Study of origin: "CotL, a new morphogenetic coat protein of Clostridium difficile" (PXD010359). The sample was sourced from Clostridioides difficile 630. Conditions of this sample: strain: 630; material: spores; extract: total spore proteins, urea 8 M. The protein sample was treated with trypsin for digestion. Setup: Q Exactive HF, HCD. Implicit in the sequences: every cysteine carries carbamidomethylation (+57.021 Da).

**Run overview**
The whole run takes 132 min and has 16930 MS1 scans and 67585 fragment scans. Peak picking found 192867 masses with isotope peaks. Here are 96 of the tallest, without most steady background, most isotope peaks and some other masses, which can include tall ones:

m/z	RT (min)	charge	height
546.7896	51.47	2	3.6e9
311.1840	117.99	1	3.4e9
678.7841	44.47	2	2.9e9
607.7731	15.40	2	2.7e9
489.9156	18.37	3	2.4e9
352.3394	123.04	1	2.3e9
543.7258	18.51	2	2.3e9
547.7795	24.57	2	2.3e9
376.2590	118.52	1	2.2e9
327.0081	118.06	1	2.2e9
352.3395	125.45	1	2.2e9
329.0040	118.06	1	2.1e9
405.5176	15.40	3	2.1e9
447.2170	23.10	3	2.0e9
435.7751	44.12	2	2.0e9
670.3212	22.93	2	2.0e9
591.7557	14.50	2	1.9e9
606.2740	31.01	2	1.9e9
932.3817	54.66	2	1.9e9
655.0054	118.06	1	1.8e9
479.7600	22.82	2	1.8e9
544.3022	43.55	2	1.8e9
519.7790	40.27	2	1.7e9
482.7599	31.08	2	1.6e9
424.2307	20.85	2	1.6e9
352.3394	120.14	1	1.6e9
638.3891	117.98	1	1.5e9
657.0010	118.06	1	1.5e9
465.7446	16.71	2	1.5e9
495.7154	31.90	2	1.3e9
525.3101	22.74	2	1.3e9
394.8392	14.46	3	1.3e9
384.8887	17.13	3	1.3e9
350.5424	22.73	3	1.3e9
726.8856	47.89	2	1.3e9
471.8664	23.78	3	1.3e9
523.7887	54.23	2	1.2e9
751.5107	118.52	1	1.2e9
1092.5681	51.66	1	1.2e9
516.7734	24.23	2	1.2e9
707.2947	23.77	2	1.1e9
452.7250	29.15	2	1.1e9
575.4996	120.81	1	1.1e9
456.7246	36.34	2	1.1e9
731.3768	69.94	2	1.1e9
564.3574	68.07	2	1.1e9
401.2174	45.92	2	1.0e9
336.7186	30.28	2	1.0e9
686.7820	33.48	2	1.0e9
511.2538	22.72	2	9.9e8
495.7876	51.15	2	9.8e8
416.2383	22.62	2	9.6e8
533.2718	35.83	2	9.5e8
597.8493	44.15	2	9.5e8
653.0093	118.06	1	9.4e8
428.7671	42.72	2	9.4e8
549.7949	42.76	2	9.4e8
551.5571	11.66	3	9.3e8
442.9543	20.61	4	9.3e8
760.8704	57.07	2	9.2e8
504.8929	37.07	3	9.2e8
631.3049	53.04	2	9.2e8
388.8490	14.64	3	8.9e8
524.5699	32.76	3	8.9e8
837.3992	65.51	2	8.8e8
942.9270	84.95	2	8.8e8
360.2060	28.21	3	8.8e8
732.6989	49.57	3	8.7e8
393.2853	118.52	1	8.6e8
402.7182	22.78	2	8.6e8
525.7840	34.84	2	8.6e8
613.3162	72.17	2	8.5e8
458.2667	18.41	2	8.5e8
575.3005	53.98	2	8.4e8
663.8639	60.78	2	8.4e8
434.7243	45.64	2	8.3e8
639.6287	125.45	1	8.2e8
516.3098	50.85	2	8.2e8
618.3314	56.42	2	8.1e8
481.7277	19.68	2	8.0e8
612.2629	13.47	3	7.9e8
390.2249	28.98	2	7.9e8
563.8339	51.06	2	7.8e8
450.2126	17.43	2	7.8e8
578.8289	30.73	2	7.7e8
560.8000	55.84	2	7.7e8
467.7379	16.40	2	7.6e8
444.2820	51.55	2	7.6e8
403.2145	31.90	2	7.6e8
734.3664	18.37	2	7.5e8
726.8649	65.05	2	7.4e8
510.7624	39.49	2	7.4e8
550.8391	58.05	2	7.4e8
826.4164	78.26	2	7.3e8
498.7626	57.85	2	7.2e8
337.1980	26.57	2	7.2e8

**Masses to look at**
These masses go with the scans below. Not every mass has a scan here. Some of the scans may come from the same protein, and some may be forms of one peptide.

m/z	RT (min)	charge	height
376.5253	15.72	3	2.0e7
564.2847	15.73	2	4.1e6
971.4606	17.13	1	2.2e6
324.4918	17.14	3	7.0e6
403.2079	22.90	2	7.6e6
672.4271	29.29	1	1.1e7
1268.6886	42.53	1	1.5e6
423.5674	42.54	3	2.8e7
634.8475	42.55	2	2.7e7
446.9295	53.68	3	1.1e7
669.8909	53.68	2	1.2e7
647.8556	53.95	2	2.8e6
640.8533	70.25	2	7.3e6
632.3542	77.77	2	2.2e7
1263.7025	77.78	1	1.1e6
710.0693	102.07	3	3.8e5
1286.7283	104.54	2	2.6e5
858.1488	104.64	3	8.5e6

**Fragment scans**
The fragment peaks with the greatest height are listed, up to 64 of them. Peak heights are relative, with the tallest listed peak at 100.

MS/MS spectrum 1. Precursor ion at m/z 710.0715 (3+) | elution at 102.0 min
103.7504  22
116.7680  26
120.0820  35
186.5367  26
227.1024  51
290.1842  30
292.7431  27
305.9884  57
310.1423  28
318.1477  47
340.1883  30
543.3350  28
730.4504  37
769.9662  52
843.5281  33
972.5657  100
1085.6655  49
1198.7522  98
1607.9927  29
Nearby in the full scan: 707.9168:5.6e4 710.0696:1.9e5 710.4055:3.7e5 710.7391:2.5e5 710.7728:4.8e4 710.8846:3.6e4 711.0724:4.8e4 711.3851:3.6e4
Peak labels:
730.45: y6
843.53: y7
972.57: y8
1085.67: y9
543.34: y9^2
1198.75: y10
318.15: b3
227.10: internal PE
340.19: internal PEI
Putative IDs:
  IGM[+15.9949]VSSPEIILEIVENLKK	fairly high
Protein: Hydroxymethylpyrimidine/phosphomethylpyrimidine kinase (thiD, Q186F5)

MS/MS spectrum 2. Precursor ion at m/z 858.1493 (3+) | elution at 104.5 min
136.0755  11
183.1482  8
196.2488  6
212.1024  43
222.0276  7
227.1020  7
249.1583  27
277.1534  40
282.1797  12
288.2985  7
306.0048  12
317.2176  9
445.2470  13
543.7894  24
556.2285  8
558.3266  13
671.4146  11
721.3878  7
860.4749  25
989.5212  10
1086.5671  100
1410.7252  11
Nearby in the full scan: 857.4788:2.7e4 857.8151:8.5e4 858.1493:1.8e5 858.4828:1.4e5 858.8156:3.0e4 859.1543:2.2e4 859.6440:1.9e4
Peak labels:
317.22: y3
860.47: y8
989.52: y9
1086.57: y10
543.79: y10^2
1410.73: y13
277.15: b2
671.41: b6
249.16: a2
212.10: internal PN
227.10: internal PE
282.18: internal PLA
445.25: internal PLAY
556.23: internal PEAEE
558.33: internal PLAYI
136.08: immonium Y
Putative IDs:
  YLIPLAYIITPNIPEAEEITGIK selected as M+1	fairly high
Protein: Hydroxymethylpyrimidine/phosphomethylpyrimidine kinase (thiD, Q186F5)

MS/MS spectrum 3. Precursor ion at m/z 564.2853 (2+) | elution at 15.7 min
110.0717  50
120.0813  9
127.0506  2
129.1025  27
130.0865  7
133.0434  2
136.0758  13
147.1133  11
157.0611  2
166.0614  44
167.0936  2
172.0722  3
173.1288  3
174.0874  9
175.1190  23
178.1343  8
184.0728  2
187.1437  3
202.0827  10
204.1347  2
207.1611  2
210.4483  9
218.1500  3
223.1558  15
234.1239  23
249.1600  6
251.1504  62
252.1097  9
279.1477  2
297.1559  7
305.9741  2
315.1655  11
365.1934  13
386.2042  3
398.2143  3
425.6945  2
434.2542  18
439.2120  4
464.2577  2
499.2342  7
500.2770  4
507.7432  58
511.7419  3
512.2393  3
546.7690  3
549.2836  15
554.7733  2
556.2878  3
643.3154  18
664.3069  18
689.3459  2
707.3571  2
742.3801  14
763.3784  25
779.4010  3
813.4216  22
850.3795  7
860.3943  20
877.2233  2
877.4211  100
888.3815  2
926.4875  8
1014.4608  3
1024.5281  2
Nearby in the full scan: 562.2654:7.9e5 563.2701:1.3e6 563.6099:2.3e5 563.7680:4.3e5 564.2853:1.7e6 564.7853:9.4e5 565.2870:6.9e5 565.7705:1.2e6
Peak labels:
175.12: y1
434.25: y3
549.28: y4
664.31: y5
763.38: y6
877.42: y7
439.21: y7^2
507.74: y8^2
251.15: b2
365.19: b3
464.26: b4
860.39: y7-NH3
499.23: y8-NH3^2
223.16: a2
252.11: internal HN
110.07: immonium H
Putative IDs:
  IHNVDDMKR	high
Protein: Hydroxymethylpyrimidine/phosphomethylpyrimidine kinase (thiD, Q186F5)

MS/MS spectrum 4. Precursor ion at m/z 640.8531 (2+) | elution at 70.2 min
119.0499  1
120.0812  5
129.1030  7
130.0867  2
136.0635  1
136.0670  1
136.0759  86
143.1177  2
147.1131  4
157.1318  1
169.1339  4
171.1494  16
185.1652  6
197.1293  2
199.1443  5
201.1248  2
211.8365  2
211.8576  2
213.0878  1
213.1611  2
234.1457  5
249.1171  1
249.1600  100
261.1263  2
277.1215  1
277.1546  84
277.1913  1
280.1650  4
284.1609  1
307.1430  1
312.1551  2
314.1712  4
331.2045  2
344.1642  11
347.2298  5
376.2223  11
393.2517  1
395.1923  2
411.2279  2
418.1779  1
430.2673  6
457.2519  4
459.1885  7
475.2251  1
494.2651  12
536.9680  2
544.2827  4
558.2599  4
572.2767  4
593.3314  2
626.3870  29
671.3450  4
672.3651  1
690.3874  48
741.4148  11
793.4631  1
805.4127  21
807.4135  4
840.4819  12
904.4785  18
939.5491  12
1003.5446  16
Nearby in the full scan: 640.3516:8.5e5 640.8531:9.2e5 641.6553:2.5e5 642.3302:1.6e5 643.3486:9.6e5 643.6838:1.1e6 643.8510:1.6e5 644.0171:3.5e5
Peak labels:
147.11: y1
234.15: y2
347.23: y3
494.27: y4
593.33: y5
690.39: y6
805.41: y7
904.48: y8
1003.54: y9
277.15: b2
376.22: b3
129.10: y1-H2O
130.09: y1-NH3
430.27: y4-CH4SO
626.39: y6-CH4SO
672.37: y6-H2O
741.41: y7-CH4SO
840.48: y8-CH4SO
939.55: y9-CH4SO
249.16: a2
169.13: internal PV-CO
171.15: internal VV-CO
185.17: internal LV-CO
197.13: internal PV
199.14: internal VV
201.12: internal IS
213.09: internal DP
213.16: internal LV
261.13: internal M[+15.9949]I
312.16: internal VDP
314.17: internal VVD
344.16: internal PVM[+15.9949]
459.19: internal DPVM[+15.9949]
544.28: internal PVM[+15.9949]IS
136.08: immonium Y
Putative IDs:
  YLVVDPVM[+15.9949]ISK selected as M+1	high
Protein: Hydroxymethylpyrimidine/phosphomethylpyrimidine kinase (thiD, Q186F5)

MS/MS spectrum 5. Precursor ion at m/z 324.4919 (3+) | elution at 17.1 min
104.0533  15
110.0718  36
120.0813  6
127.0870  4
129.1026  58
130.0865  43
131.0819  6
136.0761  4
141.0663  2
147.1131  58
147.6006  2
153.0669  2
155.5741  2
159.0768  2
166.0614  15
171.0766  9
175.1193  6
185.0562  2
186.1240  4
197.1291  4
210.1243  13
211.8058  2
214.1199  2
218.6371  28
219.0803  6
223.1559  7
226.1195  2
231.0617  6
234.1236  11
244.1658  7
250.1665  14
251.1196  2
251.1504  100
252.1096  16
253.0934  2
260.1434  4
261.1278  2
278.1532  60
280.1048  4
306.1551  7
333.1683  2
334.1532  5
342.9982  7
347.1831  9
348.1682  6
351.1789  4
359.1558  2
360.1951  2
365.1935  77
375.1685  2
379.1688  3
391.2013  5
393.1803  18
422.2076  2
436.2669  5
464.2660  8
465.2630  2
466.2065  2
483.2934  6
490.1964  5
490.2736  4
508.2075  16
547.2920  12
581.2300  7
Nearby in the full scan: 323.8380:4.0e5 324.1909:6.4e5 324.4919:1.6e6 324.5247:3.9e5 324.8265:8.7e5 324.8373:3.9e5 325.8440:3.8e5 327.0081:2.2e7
Against scan 3, the neutral mass is about 156.10 Da lighter. Recurring here: that scan's b2, b3 and b4. Moved by the same mass: scan 3's y3 to 278.15 (y2 here), y4 to 393.18 (y3 here), y5 to 508.21 (y4 here).
Peak labels:
147.11: y1
278.15: y2
393.18: y3
508.21: y4
251.15: b2
365.19: b3
464.27: b4
129.10: y1-H2O
130.09: y1-NH3
260.14: y2-H2O
261.13: y2-NH3
375.17: y3-H2O
490.20: y4-H2O
347.18: b3-H2O
348.17: b3-NH3
223.16: a2
436.27: a4
186.12: internal NV-CO
214.12: internal NV
231.06: internal DD
252.11: internal HN
351.18: internal HNV
466.21: internal HNVD
104.05: immonium M
110.07: immonium H
Putative IDs:
  IHNVDDMK	high
Protein: Hydroxymethylpyrimidine/phosphomethylpyrimidine kinase (thiD, Q186F5)

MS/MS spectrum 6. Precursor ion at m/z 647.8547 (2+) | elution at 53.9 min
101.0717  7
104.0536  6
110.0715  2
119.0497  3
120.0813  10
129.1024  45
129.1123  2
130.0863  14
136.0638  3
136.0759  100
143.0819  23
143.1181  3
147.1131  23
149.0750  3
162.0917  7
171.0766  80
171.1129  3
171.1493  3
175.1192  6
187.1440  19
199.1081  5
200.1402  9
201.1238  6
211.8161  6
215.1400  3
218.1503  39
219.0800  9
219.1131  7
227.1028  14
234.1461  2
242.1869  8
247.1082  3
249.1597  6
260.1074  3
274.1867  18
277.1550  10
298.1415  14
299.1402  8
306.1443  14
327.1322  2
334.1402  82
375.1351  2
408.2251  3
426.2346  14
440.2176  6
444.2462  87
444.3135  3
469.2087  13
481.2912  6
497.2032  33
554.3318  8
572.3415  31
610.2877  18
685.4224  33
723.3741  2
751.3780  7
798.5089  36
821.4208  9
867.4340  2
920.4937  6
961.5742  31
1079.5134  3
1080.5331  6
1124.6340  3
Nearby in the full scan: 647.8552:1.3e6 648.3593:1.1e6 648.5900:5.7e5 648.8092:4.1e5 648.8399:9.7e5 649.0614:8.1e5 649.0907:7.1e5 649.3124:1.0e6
Peak labels:
147.11: y1
218.15: y2
444.25: y4
572.34: y5
685.42: y6
798.51: y7
961.57: y8
481.29: y8^2
1124.63: y9
171.08: b2
334.14: b3
497.20: b4
610.29: b5
723.37: b6
426.23: b7^2
129.10: y1-H2O
130.09: y1-NH3
200.14: y2-H2O
201.12: y2-NH3
554.33: y5-H2O
143.08: a2
306.14: a3
469.21: a4
199.11: internal PE-CO
227.10: internal PE
242.19: internal LK
249.16: internal YL-CO
277.16: internal YL
298.14: internal PEA
299.14: internal YY-CO
327.13: internal YY
440.22: internal YYL
136.08: immonium Y
Putative IDs:
  [+26.0157]-SGYYLLKPEAK	fairly high
Protein: Hydroxymethylpyrimidine/phosphomethylpyrimidine kinase (thiD, Q186F5)

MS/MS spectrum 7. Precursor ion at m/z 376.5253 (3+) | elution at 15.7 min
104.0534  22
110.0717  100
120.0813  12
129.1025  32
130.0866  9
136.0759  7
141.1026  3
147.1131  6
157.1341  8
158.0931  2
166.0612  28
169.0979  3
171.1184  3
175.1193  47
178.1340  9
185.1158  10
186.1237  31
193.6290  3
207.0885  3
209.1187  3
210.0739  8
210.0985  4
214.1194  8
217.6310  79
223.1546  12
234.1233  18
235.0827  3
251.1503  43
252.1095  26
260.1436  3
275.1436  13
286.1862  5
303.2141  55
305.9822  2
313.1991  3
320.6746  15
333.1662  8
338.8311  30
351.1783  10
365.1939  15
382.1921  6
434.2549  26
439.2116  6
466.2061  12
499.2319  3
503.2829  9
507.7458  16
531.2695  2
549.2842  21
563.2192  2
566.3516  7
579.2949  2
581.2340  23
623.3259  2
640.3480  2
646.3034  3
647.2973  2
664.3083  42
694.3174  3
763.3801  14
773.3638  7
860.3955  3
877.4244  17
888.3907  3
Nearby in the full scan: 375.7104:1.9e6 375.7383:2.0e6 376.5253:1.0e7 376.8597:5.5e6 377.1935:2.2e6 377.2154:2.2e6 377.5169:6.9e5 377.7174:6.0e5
Same neutral mass as scan 3, in a different charge state and at about the same time. The peaks in common include that scan's y1, y3, y4, y5, y6, y7, y7^2 and y8^2.
Peak labels:
175.12: y1
303.21: y2
434.25: y3
217.63: y3^2
549.28: y4
275.14: y4^2
664.31: y5
763.38: y6
382.19: y6^2
877.42: y7
439.21: y7^2
507.75: y8^2
338.83: y8^3
251.15: b2
365.19: b3
579.29: b5
694.32: b6
158.09: y1-NH3
286.19: y2-NH3
209.12: y3-NH3^2
531.27: y4-H2O
646.30: y5-H2O
860.40: y7-NH3
499.23: y8-NH3^2
223.15: a2
186.12: internal NV-CO
214.12: internal NV
252.11: internal HN
260.14: internal MK
351.18: internal HNV
466.21: internal HNVD
104.05: immonium M
110.07: immonium H
Putative IDs:
  IHNVDDMKR	high
Protein: Hydroxymethylpyrimidine/phosphomethylpyrimidine kinase (thiD, Q186F5)

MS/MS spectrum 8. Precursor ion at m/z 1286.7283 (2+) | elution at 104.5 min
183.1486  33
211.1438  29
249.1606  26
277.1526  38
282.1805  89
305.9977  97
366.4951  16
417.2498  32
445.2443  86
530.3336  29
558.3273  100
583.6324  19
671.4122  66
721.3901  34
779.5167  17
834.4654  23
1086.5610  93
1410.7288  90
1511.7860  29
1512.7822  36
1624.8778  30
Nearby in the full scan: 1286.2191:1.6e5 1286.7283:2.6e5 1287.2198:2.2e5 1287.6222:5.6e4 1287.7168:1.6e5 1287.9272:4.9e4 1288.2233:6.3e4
Peak labels:
1086.56: y10
1410.73: y13
1511.79: y14
1624.88: y15
277.15: b2
671.41: b6
834.47: b7
249.16: a2
282.18: internal PLA
445.24: internal PLAY
558.33: internal PLAYI
1512.78: y14 isotope
Putative IDs:
  YLIPLAYIITPNIPEAEEITGIK selected as M+1	fairly high
Protein: Hydroxymethylpyrimidine/phosphomethylpyrimidine kinase (thiD, Q186F5)

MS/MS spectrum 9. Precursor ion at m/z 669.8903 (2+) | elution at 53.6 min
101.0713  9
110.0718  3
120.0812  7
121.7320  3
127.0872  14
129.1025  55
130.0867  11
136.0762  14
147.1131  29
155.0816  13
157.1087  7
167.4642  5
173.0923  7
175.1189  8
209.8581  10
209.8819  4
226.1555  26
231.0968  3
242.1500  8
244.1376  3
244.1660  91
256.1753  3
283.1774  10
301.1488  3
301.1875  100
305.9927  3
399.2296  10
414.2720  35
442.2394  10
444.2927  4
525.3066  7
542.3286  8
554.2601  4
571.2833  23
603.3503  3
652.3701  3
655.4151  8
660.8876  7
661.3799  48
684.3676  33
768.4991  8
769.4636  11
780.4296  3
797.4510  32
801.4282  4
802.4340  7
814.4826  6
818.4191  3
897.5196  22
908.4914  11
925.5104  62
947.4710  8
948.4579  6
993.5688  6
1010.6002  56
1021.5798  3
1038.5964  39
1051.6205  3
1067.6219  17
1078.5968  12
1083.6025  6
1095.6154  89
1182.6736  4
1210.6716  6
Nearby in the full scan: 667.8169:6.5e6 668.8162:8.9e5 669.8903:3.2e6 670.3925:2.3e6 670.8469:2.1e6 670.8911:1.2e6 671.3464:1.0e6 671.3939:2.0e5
Peak labels:
147.11: y1
244.17: y2
301.19: y3
414.27: y4
542.33: y5
655.42: y6
768.50: y7
1083.60: y10
1182.67: y11
256.18: b2
442.24: b4
571.28: b5
684.37: b6
797.45: b7
399.23: b7^2
925.51: b8
1038.60: b9
1095.62: b10
129.10: y1-H2O
130.09: y1-NH3
226.16: y2-H2O
283.18: y3-H2O
525.31: y5-NH3
554.26: b5-NH3
780.43: b7-NH3
908.49: b8-NH3
1078.60: b10-NH3
897.52: a8
1010.60: a9
1067.62: a10
660.89: prec-H2O^2
661.38: prec-NH3^2
127.09: internal GP-CO
155.08: internal GP
242.15: internal LQ
101.07: immonium Q
Putative IDs:
  RVGEEILQLGPK	high
Protein: Hydroxymethylpyrimidine/phosphomethylpyrimidine kinase (thiD, Q186F5)

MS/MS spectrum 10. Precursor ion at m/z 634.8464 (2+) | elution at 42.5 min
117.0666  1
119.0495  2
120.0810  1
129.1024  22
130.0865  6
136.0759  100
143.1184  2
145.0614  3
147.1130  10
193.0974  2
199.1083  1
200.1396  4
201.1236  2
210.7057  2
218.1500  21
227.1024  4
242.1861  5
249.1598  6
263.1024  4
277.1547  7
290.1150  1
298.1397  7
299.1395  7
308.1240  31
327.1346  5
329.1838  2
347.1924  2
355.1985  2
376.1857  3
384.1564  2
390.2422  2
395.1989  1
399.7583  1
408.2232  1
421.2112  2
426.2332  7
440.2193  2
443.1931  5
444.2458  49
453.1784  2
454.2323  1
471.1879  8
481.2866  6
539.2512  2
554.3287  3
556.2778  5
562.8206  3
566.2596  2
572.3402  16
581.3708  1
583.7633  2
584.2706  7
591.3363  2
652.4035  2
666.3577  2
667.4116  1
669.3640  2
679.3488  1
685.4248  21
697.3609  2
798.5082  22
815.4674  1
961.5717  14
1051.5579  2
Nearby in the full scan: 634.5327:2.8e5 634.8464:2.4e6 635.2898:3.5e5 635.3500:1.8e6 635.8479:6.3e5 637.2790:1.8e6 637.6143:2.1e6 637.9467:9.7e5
Compared with scan 6, the neutral mass is about 26.02 Da lighter. Recurring here: that scan's y1, y2, y4, y5, y6, y7, y8 and y8^2. Moved by the same mass: scan 6's b2 to 145.06, b3 to 308.12, b4 to 471.19, b5 to 584.27, b6 to 697.36.
Peak labels:
147.11: y1
218.15: y2
347.19: y3
444.25: y4
572.34: y5
685.42: y6
798.51: y7
399.76: y7^2
961.57: y8
481.29: y8^2
562.82: y9^2
591.34: y10^2
145.06: b2
308.12: b3
471.19: b4
584.27: b5
697.36: b6
129.10: y1-H2O
130.09: y1-NH3
200.14: y2-H2O
201.12: y2-NH3
329.18: y3-H2O
426.23: y4-H2O
554.33: y5-H2O
667.41: y6-H2O
290.12: b3-H2O
453.18: b4-H2O
566.26: b5-H2O
679.35: b6-H2O
117.07: a2
443.19: a4
556.28: a5
669.36: a6
199.11: internal PE-CO
227.10: internal PE
242.19: internal LK
249.16: internal YL-CO
277.15: internal YL
298.14: internal PEA
299.14: internal YY-CO
327.13: internal YY
355.20: internal KPE
384.16: internal GYY
390.24: internal YLL
440.22: internal YYL
136.08: immonium Y
Putative IDs:
  SGYYLLKPEAK	high
Protein: Hydroxymethylpyrimidine/phosphomethylpyrimidine kinase (thiD, Q186F5)

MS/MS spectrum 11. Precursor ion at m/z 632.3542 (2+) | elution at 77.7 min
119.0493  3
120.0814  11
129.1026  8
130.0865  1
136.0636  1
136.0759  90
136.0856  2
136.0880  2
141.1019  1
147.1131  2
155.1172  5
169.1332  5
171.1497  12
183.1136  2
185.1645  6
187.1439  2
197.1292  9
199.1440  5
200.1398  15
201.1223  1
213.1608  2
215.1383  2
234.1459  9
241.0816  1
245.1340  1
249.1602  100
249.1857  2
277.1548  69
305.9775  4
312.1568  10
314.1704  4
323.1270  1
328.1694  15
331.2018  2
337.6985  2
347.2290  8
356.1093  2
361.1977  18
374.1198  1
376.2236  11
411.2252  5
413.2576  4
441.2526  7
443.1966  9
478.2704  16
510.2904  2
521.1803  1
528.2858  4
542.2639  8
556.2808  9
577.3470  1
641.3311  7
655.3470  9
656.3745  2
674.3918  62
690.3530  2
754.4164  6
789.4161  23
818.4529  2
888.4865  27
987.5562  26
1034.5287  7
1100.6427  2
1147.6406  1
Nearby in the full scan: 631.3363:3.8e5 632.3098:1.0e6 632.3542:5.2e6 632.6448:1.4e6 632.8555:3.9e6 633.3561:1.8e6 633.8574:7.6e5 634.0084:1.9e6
Peak labels:
147.11: y1
234.15: y2
347.23: y3
478.27: y4
674.39: y6
337.70: y6^2
789.42: y7
888.49: y8
987.56: y9
1100.64: y10
277.15: b2
376.22: b3
129.10: y1-H2O
130.09: y1-NH3
656.37: y6-H2O
249.16: a2
169.13: internal PV-CO
171.15: internal VV-CO
183.11: internal IS-H2O
185.16: internal LV-CO
197.13: internal PV
199.14: internal VV
201.12: internal IS
213.16: internal LV
245.13: internal MI
312.16: internal VDP
314.17: internal VVD
328.17: internal PVM
411.23: internal VVDP
441.25: internal PVMI
443.20: internal DPVM
528.29: internal PVMIS
136.08: immonium Y
Putative IDs:
  YLVVDPVMISK	high
Protein: Hydroxymethylpyrimidine/phosphomethylpyrimidine kinase (thiD, Q186F5)

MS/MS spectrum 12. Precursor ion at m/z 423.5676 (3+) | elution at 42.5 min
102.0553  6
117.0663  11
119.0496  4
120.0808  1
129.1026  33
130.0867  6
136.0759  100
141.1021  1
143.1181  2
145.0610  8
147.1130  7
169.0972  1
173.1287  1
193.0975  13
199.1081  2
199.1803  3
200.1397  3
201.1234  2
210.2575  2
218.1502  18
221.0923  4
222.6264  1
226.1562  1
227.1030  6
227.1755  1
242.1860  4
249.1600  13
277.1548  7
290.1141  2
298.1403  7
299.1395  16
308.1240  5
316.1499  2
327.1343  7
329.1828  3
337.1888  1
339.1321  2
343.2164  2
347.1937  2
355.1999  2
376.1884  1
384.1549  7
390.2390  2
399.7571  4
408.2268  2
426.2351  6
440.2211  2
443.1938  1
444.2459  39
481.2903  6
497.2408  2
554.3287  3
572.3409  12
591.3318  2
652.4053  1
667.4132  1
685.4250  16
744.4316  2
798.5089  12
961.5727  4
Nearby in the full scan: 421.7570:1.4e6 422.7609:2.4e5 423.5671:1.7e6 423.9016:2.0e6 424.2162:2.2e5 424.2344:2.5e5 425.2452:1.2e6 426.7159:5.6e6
The same neutral mass as scan 10, at another charge and at about the same time. Shared peaks include scan 10's y4, y5, y6, y7, y7^2, y8, y8^2 and y10^2.
Peak labels:
147.11: y1
218.15: y2
347.19: y3
444.25: y4
222.63: y4^2
572.34: y5
685.43: y6
343.22: y6^2
798.51: y7
399.76: y7^2
961.57: y8
481.29: y8^2
591.33: y10^2
145.06: b2
308.12: b3
129.10: y1-H2O
130.09: y1-NH3
200.14: y2-H2O
201.12: y2-NH3
329.18: y3-H2O
426.24: y4-H2O
554.33: y5-H2O
667.41: y6-H2O
290.11: b3-H2O
117.07: a2
193.10: internal GY-CO
199.11: internal PE-CO
199.18: internal LL-CO
221.09: internal GY
226.16: internal KP
227.10: internal PE
227.18: internal LL
242.19: internal LK
249.16: internal YL-CO
277.15: internal YL
298.14: internal PEA
299.14: internal YY-CO
327.13: internal YY
337.19: internal KPE-H2O
355.20: internal KPE
384.15: internal GYY
390.24: internal YLL
440.22: internal YYL
497.24: internal GYYL
102.06: immonium E
136.08: immonium Y
Putative IDs:
  SGYYLLKPEAK	high
Protein: Hydroxymethylpyrimidine/phosphomethylpyrimidine kinase (thiD, Q186F5)

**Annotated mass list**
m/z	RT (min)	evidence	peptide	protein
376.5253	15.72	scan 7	IHNVDDMKR	thiD
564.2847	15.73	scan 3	IHNVDDMKR	thiD
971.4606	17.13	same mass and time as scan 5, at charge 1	IHNVDDMK	thiD
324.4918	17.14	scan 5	IHNVDDMK	thiD
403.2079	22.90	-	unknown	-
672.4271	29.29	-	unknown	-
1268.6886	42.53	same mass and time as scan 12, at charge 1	SGYYLLKPEAK	thiD
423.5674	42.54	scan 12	SGYYLLKPEAK	thiD
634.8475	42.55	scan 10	SGYYLLKPEAK	thiD
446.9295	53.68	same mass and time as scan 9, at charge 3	RVGEEILQLGPK	thiD
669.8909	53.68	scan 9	RVGEEILQLGPK	thiD
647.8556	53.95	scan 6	[+26.0157]-SGYYLLKPEAK	thiD
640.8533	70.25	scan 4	YLVVDPVM[+15.9949]ISK selected as M+1	thiD
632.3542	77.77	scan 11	YLVVDPVMISK	thiD
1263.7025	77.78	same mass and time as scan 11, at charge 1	YLVVDPVMISK	thiD
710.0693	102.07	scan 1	IGM[+15.9949]VSSPEIILEIVENLKK	thiD
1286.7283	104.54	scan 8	YLIPLAYIITPNIPEAEEITGIK selected as M+1	thiD
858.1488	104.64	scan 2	YLIPLAYIITPNIPEAEEITGIK selected as M+1	thiD

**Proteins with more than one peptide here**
- Scans 1, 2, 3, 4, 5, 6, 7, 8, 9, 10, 11 and 12: 7 peptides of Hydroxymethylpyrimidine/phosphomethylpyrimidine kinase (thiD, Q186F5). These scans cover residues 80-98, 103-124 and 130-172 of its 264 residues.